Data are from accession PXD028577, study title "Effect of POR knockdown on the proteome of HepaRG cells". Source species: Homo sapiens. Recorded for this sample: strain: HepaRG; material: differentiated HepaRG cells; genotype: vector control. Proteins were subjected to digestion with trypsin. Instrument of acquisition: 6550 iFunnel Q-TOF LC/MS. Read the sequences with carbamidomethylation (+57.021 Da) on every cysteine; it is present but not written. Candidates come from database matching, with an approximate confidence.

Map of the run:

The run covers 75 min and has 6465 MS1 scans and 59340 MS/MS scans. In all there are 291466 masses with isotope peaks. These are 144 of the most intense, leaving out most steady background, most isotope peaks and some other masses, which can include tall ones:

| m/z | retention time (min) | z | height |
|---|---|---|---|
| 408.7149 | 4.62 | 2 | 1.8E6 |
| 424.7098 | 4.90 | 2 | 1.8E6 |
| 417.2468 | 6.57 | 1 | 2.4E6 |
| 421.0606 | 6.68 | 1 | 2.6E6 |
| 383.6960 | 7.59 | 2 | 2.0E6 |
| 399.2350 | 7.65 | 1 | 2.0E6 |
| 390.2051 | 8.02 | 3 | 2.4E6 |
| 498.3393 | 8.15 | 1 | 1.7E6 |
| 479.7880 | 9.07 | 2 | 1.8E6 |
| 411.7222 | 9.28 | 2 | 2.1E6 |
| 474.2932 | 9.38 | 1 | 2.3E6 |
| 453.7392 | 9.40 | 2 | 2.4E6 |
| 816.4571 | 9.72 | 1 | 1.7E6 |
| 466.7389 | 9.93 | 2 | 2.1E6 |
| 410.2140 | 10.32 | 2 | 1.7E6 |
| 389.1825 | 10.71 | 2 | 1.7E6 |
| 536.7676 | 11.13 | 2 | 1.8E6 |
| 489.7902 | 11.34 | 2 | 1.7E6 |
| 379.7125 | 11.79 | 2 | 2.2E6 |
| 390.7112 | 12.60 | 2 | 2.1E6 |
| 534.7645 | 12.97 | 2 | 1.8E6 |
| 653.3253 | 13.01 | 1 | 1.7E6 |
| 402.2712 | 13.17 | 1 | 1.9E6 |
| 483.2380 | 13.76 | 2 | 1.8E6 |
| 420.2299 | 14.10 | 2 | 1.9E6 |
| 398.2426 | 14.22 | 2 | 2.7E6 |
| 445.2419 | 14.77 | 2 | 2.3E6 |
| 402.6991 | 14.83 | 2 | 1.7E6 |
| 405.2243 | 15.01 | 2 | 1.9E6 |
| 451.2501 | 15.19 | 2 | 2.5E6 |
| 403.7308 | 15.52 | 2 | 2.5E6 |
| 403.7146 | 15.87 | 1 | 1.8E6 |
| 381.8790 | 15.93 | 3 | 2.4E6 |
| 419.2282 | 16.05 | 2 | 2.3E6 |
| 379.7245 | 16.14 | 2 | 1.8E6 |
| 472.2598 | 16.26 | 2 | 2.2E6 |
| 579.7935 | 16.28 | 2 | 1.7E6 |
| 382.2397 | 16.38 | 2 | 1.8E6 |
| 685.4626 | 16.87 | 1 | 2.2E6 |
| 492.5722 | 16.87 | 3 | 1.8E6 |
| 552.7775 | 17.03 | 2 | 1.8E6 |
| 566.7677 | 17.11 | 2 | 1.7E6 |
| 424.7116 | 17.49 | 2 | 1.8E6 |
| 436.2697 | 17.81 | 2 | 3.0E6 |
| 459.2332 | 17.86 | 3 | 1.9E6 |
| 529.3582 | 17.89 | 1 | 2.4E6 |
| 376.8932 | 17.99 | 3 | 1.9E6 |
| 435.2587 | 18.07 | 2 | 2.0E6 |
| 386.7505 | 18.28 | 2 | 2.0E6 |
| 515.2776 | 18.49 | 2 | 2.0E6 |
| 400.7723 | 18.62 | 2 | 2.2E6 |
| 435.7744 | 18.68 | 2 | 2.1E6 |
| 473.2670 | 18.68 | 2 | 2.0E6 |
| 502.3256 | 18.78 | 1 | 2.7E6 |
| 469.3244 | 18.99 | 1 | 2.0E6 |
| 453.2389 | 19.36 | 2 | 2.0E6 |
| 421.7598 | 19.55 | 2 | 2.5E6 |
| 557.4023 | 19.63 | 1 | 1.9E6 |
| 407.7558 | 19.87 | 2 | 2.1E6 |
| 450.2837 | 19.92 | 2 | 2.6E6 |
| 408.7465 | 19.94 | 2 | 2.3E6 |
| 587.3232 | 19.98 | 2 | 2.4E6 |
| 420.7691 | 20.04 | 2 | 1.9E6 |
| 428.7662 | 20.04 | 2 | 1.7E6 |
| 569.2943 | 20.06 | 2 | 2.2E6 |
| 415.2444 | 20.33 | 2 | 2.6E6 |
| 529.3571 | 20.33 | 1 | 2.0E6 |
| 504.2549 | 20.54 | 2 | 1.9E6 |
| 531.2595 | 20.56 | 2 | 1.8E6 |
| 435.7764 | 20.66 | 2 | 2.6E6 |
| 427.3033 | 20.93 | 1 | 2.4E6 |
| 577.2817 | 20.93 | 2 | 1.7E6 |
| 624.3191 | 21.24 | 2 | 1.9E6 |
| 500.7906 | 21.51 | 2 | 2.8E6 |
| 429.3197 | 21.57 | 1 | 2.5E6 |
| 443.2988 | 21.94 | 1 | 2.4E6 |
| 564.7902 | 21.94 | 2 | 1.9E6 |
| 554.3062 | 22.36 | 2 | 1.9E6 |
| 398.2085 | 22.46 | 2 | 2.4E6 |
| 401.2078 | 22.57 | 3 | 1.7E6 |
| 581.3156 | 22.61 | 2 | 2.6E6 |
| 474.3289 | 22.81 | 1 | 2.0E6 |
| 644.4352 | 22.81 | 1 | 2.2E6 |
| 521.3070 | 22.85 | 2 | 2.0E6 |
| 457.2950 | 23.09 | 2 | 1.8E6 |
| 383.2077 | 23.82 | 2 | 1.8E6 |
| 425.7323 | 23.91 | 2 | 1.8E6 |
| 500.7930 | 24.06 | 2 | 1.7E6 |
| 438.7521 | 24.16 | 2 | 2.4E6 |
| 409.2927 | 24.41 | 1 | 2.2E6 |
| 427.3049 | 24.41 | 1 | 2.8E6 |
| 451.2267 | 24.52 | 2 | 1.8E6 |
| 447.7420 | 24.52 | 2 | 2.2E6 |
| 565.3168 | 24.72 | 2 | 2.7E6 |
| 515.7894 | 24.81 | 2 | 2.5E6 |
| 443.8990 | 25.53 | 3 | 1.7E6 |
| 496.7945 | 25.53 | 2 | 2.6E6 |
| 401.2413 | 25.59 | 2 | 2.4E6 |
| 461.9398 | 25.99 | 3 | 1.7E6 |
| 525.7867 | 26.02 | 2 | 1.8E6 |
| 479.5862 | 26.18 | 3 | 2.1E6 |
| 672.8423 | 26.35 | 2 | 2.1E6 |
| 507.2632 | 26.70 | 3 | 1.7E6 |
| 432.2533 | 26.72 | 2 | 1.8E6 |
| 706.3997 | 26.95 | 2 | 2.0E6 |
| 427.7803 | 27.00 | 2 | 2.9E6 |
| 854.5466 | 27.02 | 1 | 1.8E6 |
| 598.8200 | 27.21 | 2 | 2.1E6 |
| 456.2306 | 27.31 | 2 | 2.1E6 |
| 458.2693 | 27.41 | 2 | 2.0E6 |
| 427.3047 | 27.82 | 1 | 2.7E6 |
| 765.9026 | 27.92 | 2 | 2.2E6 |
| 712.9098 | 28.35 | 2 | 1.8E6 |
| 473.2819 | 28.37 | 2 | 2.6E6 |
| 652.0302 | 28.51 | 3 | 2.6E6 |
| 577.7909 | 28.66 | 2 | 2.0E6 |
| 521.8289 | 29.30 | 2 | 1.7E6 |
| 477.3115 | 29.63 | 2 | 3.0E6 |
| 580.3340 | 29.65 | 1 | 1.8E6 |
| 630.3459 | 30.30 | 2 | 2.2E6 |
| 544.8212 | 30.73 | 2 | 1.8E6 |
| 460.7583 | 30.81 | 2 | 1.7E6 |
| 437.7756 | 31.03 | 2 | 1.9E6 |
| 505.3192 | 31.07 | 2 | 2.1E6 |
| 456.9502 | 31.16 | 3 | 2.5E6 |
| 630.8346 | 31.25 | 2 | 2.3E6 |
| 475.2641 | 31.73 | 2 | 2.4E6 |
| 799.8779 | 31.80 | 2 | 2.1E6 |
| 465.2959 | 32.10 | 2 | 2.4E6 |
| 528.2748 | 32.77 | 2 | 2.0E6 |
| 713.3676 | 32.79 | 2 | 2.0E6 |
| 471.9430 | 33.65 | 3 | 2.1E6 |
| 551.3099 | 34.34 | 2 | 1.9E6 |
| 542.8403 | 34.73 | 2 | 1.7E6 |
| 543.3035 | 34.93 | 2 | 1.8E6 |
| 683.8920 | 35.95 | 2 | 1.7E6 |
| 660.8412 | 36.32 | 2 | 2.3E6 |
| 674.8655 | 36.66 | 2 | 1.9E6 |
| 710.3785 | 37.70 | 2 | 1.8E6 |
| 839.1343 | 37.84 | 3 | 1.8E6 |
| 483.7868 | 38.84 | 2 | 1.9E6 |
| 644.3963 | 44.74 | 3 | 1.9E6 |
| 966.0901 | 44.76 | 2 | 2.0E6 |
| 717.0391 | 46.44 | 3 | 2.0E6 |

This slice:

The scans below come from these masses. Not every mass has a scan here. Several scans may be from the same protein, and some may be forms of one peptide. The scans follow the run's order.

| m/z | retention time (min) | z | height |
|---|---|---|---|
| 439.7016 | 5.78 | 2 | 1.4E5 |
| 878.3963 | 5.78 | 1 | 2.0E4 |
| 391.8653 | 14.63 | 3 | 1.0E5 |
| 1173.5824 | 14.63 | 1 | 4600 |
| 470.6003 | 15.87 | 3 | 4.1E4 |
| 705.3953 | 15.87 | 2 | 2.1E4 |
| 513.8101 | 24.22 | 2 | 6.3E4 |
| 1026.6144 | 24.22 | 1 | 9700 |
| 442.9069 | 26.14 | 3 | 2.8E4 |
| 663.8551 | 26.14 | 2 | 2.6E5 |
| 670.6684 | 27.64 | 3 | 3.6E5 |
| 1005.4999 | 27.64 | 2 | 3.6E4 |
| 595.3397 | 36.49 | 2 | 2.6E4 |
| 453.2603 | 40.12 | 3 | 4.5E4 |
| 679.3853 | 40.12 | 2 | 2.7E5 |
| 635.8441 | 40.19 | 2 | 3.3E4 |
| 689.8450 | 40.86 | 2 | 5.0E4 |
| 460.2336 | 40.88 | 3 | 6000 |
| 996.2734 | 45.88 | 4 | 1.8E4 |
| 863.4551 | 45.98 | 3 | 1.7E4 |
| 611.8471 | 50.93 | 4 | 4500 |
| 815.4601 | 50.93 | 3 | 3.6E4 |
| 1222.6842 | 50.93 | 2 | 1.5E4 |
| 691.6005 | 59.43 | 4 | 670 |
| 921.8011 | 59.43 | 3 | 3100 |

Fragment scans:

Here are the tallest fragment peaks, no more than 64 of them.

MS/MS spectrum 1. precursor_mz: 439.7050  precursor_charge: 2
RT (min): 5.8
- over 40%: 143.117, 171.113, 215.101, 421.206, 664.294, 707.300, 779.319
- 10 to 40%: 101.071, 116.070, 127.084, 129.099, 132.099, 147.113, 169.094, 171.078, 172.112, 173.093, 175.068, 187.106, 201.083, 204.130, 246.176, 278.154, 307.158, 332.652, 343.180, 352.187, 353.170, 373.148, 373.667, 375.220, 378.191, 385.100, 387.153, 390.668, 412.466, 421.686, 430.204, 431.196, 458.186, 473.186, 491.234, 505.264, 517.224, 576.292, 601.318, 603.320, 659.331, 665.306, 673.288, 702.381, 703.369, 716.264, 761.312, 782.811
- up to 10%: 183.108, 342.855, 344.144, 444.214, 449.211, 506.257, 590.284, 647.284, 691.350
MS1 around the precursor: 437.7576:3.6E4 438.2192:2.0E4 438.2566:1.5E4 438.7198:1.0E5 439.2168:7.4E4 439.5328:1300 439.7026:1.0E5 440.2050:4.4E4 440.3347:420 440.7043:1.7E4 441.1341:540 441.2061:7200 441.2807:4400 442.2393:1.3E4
Call: VDEEQMK
Reliability: good, 90%
Fragment ions:
147.113 y1
278.154 y2
664.294 y5
332.652 y5(2+)
779.319 y6
215.101 b2
344.144 b3
473.186 b4
761.312 y6-H2O
187.106 a2
387.153 internal-EEQ
101.071 imm Q

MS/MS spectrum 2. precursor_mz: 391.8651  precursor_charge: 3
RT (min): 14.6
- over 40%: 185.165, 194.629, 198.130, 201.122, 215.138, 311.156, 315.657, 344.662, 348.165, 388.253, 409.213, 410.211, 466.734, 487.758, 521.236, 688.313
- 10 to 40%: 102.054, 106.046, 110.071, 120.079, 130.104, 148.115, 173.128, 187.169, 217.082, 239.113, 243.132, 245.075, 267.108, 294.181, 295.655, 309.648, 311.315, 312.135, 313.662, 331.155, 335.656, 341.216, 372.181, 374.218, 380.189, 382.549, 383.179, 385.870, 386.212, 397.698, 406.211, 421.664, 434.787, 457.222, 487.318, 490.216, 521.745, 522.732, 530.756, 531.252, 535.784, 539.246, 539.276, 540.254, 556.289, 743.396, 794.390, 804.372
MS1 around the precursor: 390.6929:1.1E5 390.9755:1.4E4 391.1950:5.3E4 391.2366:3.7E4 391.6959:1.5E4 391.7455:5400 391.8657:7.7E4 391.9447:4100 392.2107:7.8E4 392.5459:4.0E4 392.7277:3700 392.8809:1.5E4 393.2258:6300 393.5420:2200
Call: LEHTHFFSR
Reliability: good, 95%
Fragment ions:
409.213 y3
556.289 y4
794.390 y6
397.698 y6(2+)
311.156 y7(3+)
530.756 y8(2+)
243.132 b2
380.189 b3
309.648 b5(2+)
383.179 b6(2+)
457.222 y7-H2O(2+)
521.745 y8-H2O(2+)
215.138 a2
102.054 imm E
110.071 imm H
120.079 imm F

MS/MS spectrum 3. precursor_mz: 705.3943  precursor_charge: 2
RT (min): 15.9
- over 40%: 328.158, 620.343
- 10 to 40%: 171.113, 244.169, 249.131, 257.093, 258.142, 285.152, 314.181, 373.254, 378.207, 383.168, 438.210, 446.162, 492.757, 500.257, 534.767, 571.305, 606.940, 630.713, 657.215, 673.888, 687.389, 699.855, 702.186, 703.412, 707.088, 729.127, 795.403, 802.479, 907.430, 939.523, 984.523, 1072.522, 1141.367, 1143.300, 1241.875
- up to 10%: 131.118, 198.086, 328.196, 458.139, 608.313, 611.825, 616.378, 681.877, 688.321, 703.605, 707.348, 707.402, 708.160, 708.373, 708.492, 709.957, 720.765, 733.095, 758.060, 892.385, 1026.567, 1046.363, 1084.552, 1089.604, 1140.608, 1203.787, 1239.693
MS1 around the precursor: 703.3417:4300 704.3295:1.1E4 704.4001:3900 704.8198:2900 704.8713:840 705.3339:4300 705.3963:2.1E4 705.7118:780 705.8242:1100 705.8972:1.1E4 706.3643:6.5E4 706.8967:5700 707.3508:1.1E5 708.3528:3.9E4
Call: AVVGGSHVSTAAVVR
Reliability: firm, 99%
Fragment ions:
373.254 y3
616.378 y6
703.412 y7
802.479 y8
939.523 y9
1026.567 y10
1140.608 y12
1239.693 y13
620.343 y13(2+)
171.113 b2
608.313 b7
611.825 y13-NH3(2+)

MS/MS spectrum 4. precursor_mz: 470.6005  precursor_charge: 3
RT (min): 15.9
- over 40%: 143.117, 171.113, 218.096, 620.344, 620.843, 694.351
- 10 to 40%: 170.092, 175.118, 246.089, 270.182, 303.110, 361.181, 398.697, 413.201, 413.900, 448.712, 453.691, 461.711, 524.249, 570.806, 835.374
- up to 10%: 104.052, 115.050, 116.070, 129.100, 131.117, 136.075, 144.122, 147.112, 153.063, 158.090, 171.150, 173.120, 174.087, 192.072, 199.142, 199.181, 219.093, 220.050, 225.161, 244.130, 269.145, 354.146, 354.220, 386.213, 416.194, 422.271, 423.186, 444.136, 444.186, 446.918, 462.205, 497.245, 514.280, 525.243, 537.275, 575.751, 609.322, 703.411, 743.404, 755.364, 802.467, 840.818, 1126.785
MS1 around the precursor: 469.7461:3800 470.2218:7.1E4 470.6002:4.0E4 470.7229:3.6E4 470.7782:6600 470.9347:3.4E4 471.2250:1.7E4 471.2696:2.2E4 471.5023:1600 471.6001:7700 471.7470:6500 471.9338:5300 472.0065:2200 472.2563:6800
The same neutral mass as scan 3, in a different charge state and at about the same time. The peaks in common include that scan's b2, y7, y8 and y13(2+).
Call: AVVGGSHVSTAAVVR
Reliability: good, 90%
Fragment ions:
175.118 y1
703.411 y7
802.467 y8
570.806 y12(2+)
620.344 y13(2+)
413.900 y13(3+)
446.918 y14(3+)
171.113 b2
270.182 b3
158.090 y1-NH3
143.117 a2
244.130 internal-TAA
144.122 a2+i
620.843 y13(2+)+i
Likely co-fragmented peptide: NMGLYGER, charge 2, m/z 470.22; its peaks: b2 246.089, b3 303.110, y3 361.181, b4 416.194, y4 524.249, y6 694.351

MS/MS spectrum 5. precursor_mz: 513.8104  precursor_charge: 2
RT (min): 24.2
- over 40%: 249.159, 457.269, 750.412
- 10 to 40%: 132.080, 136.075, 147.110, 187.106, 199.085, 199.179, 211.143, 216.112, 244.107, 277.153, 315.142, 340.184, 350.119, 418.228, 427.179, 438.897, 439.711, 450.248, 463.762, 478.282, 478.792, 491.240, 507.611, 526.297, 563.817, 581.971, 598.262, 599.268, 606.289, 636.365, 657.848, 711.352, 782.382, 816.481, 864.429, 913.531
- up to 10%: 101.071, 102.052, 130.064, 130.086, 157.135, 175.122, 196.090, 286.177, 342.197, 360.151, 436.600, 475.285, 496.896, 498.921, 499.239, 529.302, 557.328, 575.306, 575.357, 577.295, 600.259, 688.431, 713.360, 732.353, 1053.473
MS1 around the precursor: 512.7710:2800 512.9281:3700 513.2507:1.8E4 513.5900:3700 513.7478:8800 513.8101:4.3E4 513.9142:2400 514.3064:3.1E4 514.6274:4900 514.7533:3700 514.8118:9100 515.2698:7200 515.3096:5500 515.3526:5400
Call: LPEIVVQTK
Reliability: good, 95%
Fragment ions:
147.110 y1
475.285 y4
816.481 y7
913.531 y8
457.269 y8(2+)
211.143 b2
340.184 b3
130.086 y1-NH3
557.328 y5-NH3
101.071 imm Q

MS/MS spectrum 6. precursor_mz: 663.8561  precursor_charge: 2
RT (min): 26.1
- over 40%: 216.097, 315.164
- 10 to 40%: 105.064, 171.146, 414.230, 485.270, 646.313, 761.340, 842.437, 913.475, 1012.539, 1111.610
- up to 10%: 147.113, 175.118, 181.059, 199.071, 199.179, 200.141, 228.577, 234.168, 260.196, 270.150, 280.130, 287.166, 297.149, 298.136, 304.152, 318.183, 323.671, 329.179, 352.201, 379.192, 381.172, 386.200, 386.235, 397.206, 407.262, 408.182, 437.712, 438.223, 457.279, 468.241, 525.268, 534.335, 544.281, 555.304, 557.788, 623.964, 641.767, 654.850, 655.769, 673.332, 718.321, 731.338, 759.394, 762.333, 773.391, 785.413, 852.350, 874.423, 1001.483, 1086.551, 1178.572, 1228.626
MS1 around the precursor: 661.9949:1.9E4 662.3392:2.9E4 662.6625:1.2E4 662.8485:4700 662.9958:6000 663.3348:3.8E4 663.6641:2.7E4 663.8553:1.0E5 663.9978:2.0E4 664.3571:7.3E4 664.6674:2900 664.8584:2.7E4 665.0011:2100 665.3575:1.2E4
Call: SQVVAGTNYFIK
Reliability: firm, 99%
Fragment ions:
147.113 y1
260.196 y2
407.262 y3
785.413 y6
842.437 y7
913.475 y8
1012.539 y9
1111.610 y10
216.097 b2
315.164 b3
414.230 b4
485.270 b5
199.071 b2-NH3
298.136 b3-NH3
397.206 b4-NH3
468.241 b5-NH3
525.268 b6-NH3
287.166 a3
457.279 a5
654.850 precursor-H2O(2+)
329.179 internal-VAGT

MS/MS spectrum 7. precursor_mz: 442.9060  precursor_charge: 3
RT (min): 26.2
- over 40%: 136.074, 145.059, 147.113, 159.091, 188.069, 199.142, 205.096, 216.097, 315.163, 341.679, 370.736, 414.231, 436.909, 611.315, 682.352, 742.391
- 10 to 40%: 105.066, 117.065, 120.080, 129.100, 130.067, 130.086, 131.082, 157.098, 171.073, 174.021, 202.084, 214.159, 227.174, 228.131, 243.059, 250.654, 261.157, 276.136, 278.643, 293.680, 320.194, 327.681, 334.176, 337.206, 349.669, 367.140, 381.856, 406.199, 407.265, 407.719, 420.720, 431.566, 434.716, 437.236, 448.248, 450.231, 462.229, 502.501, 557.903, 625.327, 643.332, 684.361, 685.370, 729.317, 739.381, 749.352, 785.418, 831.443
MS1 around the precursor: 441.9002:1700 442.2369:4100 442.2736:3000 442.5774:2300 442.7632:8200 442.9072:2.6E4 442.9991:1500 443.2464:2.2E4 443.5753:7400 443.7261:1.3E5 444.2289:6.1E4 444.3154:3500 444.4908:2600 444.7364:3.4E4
Same neutral mass as scan 6, in a different charge state and at about the same time. Shared peaks include that scan's b2, b3, b4, y1, y3 and y6.
Call: SQVVAGTNYFIK
Reliability: firm, 99%
Fragment ions:
147.113 y1
407.265 y3
684.361 y5
785.418 y6
216.097 b2
315.163 b3
414.231 b4
643.332 b7
130.086 y1-NH3
334.176 y5-NH3(2+)
625.327 b7-H2O
739.381 b8-H2O
436.909 precursor-H2O(3+)
437.236 precursor-NH3(3+)
228.131 internal-VAG
120.080 imm F
136.074 imm Y

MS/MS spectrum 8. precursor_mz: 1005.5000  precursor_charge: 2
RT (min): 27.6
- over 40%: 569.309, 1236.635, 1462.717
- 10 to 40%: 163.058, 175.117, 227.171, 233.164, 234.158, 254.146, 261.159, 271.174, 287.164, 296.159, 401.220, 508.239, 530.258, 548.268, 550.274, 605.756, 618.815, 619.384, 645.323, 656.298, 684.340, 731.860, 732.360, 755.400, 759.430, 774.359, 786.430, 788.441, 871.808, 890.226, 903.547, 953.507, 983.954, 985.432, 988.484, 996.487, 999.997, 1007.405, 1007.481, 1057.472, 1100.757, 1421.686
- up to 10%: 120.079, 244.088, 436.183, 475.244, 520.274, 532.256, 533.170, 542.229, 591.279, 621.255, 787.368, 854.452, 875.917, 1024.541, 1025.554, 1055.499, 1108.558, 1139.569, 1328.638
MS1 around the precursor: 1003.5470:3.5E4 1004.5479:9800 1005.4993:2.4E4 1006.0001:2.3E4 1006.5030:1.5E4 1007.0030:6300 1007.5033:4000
Call: FLGTEPEPDAVGLDSGHIR
Reliability: firm, 99%
Fragment ions:
175.117 y1
569.309 y5
684.340 y6
854.452 y8
953.507 y9
1024.541 y10
1139.569 y11
1236.635 y12
618.815 y12(2+)
1462.717 y14
731.860 y14(2+)
261.159 b2
548.268 b5
645.323 b6
774.359 b7
1057.472 b10
271.174 y2-NH3
787.368 y15-H2O(2+)
401.220 b4-H2O
530.258 b5-H2O
233.164 a2
520.274 a5
996.487 precursor-H2O(2+)
120.079 imm F
732.360 y14(2+)+i

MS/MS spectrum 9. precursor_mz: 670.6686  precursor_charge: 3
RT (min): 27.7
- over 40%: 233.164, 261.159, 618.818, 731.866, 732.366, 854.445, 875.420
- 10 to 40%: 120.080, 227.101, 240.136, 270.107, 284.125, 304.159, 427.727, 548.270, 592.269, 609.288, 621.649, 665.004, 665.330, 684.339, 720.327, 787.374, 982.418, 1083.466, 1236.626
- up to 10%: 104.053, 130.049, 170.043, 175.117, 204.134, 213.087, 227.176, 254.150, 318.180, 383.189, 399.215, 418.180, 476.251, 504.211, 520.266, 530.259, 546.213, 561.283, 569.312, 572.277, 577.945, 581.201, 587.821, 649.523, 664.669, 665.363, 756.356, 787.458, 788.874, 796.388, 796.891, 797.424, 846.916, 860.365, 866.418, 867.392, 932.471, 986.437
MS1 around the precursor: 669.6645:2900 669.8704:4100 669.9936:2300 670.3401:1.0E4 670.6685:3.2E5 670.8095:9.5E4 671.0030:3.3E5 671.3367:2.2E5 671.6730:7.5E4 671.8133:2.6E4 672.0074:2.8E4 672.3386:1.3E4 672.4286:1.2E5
The same neutral mass as scan 8, at another charge and at about the same time. Recurring here: that scan's b5, y1, y5, y6, y8, y12, y12(2+) and y14(2+).
Call: FLGTEPEPDAVGLDSGHIR
Reliability: firm, 99%
Fragment ions:
175.117 y1
569.312 y5
684.339 y6
797.424 y7
399.215 y7(2+)
854.445 y8
427.727 y8(2+)
1236.626 y12
618.818 y12(2+)
731.866 y14(2+)
796.388 y15(2+)
846.916 y16(2+)
875.420 y17(2+)
261.159 b2
318.180 b3
548.270 b5
986.437 b9
561.283 y11-H2O(2+)
787.374 y15-H2O(2+)
866.418 y17-H2O(2+)
530.259 b5-H2O
756.356 b7-H2O
233.164 a2
664.669 precursor-H2O(3+)
213.087 internal-PD
227.101 internal-EP
284.125 internal-PDA
383.189 internal-PDAV
609.288 internal-PEPDAV
120.080 imm F
732.366 y14(2+)+i
796.891 y15(2+)+i

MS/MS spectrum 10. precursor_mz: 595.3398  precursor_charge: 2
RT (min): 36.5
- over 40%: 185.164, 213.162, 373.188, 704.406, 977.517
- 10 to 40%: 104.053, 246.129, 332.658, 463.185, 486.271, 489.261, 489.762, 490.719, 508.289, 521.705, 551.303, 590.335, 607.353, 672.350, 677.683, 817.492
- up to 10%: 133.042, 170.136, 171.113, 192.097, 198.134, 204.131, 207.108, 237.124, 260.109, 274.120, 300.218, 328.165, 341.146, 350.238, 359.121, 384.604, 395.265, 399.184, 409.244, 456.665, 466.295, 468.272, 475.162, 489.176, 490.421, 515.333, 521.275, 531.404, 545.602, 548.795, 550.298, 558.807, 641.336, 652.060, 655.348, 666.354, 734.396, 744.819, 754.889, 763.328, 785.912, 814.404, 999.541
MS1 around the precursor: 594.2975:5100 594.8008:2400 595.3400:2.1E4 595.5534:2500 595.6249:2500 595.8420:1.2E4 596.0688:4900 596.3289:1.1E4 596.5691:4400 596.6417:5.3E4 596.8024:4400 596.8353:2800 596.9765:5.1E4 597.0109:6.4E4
Call: LVCLPVFVSR
Reliability: firm, 98%
Fragment ions:
508.289 y4
607.353 y5
704.406 y6
817.492 y7
409.244 y7(2+)
977.517 y8
489.261 y8(2+)
213.162 b2
373.188 b3
486.271 b4
185.164 a2
274.120 internal-CL
133.042 imm C(cam)

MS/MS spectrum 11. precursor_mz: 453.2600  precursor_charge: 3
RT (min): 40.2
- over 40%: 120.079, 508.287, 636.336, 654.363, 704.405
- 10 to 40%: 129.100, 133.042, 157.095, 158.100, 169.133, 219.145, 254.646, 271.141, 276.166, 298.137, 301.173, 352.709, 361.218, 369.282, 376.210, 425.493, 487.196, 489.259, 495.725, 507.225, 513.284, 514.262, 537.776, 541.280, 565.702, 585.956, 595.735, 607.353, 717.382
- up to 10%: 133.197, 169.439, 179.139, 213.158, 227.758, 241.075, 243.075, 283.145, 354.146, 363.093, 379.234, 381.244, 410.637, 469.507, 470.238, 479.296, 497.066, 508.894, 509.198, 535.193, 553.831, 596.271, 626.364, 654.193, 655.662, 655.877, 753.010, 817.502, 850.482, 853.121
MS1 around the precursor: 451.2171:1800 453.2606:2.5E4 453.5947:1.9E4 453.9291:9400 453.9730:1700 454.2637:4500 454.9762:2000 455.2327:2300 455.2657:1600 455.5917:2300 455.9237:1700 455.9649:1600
Against scan 10, the neutral mass is about 168.09 Da heavier. The peaks in common include that scan's y4, y5, y6 and y8(2+). Moved by the same mass: that scan's b3 to 541.280 (b5 here), b4 to 654.363 (b6 here).
Call: APLVCLPVFVSR
Reliability: firm, 99%
Fragment ions:
361.218 y3
508.287 y4
254.646 y4(2+)
607.353 y5
704.405 y6
352.709 y6(2+)
489.259 y8(2+)
381.244 b4
541.280 b5
654.363 b6
850.482 b8
513.284 a5
626.364 a6
213.158 internal-LV
470.238 internal-PLVC
120.079 imm F
133.042 imm C(cam)

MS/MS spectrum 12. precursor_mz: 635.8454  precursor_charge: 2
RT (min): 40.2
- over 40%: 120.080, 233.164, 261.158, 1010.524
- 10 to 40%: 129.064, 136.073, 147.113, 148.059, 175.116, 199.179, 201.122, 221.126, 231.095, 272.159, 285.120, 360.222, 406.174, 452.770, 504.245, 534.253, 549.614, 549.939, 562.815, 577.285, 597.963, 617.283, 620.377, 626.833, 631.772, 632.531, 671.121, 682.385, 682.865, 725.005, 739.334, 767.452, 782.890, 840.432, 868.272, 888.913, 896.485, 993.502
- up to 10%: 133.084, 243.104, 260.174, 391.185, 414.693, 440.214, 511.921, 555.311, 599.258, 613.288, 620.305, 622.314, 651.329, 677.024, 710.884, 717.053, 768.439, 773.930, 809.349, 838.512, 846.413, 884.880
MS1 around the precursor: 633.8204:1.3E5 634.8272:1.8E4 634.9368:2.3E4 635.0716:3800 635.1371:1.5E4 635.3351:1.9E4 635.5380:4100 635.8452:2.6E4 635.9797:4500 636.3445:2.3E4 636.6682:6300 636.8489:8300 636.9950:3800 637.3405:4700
Call: FLNEFFLNVK
Reliability: firm, 99%
Fragment ions:
147.113 y1
360.222 y3
620.377 y5
767.452 y6
896.485 y7
1010.524 y8
261.158 b2
504.245 b4
993.502 y8-NH3
233.164 a2
626.833 precursor-H2O(2+)
120.080 imm F

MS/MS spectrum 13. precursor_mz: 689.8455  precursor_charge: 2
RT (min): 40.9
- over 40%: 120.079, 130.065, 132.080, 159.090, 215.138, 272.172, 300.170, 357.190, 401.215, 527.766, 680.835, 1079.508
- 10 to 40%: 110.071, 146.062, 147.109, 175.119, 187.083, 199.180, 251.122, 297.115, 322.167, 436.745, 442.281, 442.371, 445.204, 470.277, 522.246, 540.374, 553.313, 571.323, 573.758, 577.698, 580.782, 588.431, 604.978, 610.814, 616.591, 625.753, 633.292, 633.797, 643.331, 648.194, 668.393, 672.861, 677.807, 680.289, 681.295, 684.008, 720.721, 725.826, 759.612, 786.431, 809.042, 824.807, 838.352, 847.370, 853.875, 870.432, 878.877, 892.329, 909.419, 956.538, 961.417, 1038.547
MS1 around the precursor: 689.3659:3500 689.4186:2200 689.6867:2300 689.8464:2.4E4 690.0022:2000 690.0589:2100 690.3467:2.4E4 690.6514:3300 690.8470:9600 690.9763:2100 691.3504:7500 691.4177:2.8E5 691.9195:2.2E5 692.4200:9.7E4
Call: LWGLTEMFPER
Reliability: firm, 99%
Fragment ions:
175.119 y1
401.215 y3
909.419 y7
1079.508 y9
300.170 b2
357.190 b3
470.277 b4
571.323 b5
553.313 b5-H2O
272.172 a2
442.281 a4
680.835 precursor-H2O(2+)
120.079 imm F
159.090 imm W

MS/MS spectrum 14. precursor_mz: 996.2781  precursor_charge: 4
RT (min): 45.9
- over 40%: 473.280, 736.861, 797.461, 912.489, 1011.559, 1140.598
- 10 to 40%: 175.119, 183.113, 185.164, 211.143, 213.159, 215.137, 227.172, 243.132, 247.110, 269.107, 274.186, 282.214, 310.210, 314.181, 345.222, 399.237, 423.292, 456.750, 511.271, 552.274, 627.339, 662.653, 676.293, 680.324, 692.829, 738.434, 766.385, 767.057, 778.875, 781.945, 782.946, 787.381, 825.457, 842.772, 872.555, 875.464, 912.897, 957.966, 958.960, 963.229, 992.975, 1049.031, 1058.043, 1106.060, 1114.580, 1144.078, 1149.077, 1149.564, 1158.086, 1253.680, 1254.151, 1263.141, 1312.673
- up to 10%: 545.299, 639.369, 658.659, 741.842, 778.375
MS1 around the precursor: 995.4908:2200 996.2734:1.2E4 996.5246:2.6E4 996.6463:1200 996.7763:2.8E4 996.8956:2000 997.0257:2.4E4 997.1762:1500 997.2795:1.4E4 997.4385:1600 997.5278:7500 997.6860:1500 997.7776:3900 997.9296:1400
Call: unassigned

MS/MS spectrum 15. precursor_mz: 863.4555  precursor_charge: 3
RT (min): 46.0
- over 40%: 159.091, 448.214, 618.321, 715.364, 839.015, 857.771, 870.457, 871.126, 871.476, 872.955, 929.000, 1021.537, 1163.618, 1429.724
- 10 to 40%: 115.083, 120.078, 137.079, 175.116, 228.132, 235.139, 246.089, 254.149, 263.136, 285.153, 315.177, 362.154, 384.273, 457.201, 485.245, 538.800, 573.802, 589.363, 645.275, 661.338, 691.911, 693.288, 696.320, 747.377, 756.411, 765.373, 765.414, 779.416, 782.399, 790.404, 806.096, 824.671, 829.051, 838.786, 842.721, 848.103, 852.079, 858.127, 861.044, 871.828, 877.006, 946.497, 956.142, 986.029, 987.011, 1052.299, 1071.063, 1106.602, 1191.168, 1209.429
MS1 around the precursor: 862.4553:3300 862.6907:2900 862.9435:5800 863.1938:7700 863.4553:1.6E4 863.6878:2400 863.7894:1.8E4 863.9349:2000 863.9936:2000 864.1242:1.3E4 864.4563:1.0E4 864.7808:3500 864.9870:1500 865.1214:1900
Call: VYNAVANLWKPWLDEEAISTLR
Reliability: firm, 99%
Fragment ions:
175.116 y1
589.363 y5
573.802 y10(2+)
1429.724 y12
715.364 y12(2+)
779.416 y13(2+)
929.000 y15(2+)
986.029 y16(2+)
1021.537 y17(2+)
1071.063 y18(2+)
1106.602 y19(2+)
1163.618 y20(2+)
263.136 b2
448.214 b4
618.321 b6
235.139 a2
857.771 precursor-NH3(3+)
285.153 internal-NAV
485.245 internal-ANLW
159.091 imm W

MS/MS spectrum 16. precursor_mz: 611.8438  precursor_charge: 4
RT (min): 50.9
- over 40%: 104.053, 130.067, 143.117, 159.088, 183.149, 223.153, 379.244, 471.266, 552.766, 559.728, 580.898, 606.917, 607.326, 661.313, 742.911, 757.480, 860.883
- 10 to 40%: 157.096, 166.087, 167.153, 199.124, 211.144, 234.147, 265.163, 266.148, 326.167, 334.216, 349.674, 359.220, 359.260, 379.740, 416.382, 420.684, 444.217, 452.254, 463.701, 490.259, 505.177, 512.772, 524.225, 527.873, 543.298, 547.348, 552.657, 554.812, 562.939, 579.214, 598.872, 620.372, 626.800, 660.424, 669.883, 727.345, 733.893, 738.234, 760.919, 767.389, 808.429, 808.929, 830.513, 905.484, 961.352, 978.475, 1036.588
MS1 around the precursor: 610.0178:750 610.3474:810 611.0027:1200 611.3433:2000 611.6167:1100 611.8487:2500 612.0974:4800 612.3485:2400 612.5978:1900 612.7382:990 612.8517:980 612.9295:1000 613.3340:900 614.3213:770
Call: LLQPPAPIMPLDTNWPLLTVSK
Reliability: good, 90%
Fragment ions:
234.147 y2
547.348 y5
660.424 y6
757.480 y7
379.244 y7(2+)
620.372 b6
830.513 b8
733.893 y13-NH3(2+)
104.053 imm M

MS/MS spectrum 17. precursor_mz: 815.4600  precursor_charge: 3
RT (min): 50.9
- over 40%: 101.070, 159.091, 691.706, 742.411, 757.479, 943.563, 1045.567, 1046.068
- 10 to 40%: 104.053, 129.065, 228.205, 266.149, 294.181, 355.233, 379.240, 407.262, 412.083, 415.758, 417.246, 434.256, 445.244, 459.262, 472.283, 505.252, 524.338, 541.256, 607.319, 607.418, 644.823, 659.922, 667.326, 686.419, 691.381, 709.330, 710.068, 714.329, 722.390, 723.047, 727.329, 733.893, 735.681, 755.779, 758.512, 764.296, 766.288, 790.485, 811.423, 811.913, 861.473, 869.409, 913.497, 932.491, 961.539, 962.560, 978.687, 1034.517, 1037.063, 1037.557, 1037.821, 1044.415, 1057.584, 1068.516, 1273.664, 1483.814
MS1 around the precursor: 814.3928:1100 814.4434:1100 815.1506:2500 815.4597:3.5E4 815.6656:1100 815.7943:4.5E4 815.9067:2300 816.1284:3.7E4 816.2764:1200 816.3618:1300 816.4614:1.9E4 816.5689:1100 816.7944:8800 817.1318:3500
Call: LLQPPAPIMPLDTNWPLLTVSK
Reliability: good, 90%
Fragment ions:
434.256 y4
757.479 y7
379.240 y7(2+)
943.563 y8
472.283 y8(2+)
1057.584 y9
1273.664 y11
1483.814 y13
742.411 y13(2+)
1045.567 y19(2+)
355.233 b3
961.539 b9
733.893 y13-NH3(2+)
1037.063 y19-NH3(2+)
266.149 internal-PPA
541.256 internal-PLDTN
101.070 imm Q
104.053 imm M
159.091 imm W
1037.557 y19-NH3(2+)+i
1046.068 y19(2+)+i

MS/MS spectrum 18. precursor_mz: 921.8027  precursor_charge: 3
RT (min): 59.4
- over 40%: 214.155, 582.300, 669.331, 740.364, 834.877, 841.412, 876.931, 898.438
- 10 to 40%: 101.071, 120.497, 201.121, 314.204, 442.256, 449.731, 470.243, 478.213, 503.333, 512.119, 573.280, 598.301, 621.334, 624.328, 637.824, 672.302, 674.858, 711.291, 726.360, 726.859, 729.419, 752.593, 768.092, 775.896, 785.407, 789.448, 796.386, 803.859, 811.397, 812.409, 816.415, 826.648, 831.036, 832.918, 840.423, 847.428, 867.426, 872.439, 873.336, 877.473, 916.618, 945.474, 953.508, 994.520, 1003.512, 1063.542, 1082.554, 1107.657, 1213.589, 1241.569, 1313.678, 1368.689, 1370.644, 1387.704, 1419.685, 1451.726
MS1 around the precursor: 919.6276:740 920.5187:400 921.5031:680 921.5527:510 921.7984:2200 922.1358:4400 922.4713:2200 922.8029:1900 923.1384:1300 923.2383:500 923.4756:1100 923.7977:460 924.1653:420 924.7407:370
Call: YLYDQLATICPIVMALSAASPFYR
Reliability: good, 90%
Fragment ions:
582.300 y4
669.331 y5
740.364 y6
811.397 y7
898.438 y8
449.731 y8(2+)
1082.554 y10
1213.589 y11
796.386 b6
867.426 b7
1241.569 b10
1451.726 b12
598.301 y11-H2O(2+)
832.918 y15-H2O(2+)
1063.542 b9-H2O
470.243 internal-CPIV
101.071 imm Q

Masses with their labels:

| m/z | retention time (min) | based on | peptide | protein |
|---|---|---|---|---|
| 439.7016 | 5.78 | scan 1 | VDEEQMK | XRCC5 |
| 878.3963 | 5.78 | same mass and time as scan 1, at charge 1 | VDEEQMK | XRCC5 |
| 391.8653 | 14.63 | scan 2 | LEHTHFFSR | C11orf54 |
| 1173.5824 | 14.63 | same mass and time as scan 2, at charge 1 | LEHTHFFSR | C11orf54 |
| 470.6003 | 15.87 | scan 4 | AVVGGSHVSTAAVVR | LDHD |
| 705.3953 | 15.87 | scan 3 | AVVGGSHVSTAAVVR | LDHD |
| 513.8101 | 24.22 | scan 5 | LPEIVVQTK | LDHD |
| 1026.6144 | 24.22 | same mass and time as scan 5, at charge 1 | LPEIVVQTK | LDHD |
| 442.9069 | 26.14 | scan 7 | SQVVAGTNYFIK | CSTB |
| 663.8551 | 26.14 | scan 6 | SQVVAGTNYFIK | CSTB |
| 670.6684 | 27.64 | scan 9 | FLGTEPEPDAVGLDSGHIR | TST |
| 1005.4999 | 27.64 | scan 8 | FLGTEPEPDAVGLDSGHIR | TST |
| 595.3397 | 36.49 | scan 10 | LVCLPVFVSR | C11orf54 |
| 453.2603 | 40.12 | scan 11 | APLVCLPVFVSR | C11orf54 |
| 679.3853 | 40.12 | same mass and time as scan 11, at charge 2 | APLVCLPVFVSR | C11orf54 |
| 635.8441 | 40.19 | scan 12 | FLNEFFLNVK | CARS1 |
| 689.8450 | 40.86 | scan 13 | LWGLTEMFPER | TOMM22 |
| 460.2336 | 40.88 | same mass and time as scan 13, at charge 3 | LWGLTEMFPER | TOMM22 |
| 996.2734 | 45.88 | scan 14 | unknown | - |
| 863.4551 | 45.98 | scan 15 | VYNAVANLWKPWLDEEAISTLR | SMPDL3A |
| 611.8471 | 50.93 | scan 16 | LLQPPAPIMPLDTNWPLLTVSK | COPA |
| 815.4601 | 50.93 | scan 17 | LLQPPAPIMPLDTNWPLLTVSK | COPA |
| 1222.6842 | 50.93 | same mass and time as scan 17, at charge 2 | LLQPPAPIMPLDTNWPLLTVSK | COPA |
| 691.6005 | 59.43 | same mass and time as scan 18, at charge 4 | YLYDQLATICPIVMALSAASPFYR | GCLC |
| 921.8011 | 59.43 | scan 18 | YLYDQLATICPIVMALSAASPFYR | GCLC |

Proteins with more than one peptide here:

- Scans 2, 10 and 11: 3 peptides of Ester hydrolase C11orf54 (C11orf54, Q9H0W9). These scans cover residues 245-256 and 264-272 of its 315 residues.
- Scans 3, 4 and 5: 2 peptides of Probable D-lactate dehydrogenase, mitochondrial (LDHD, Q86WU2). These scans cover residues 37-51 and 398-406 of its 507 residues.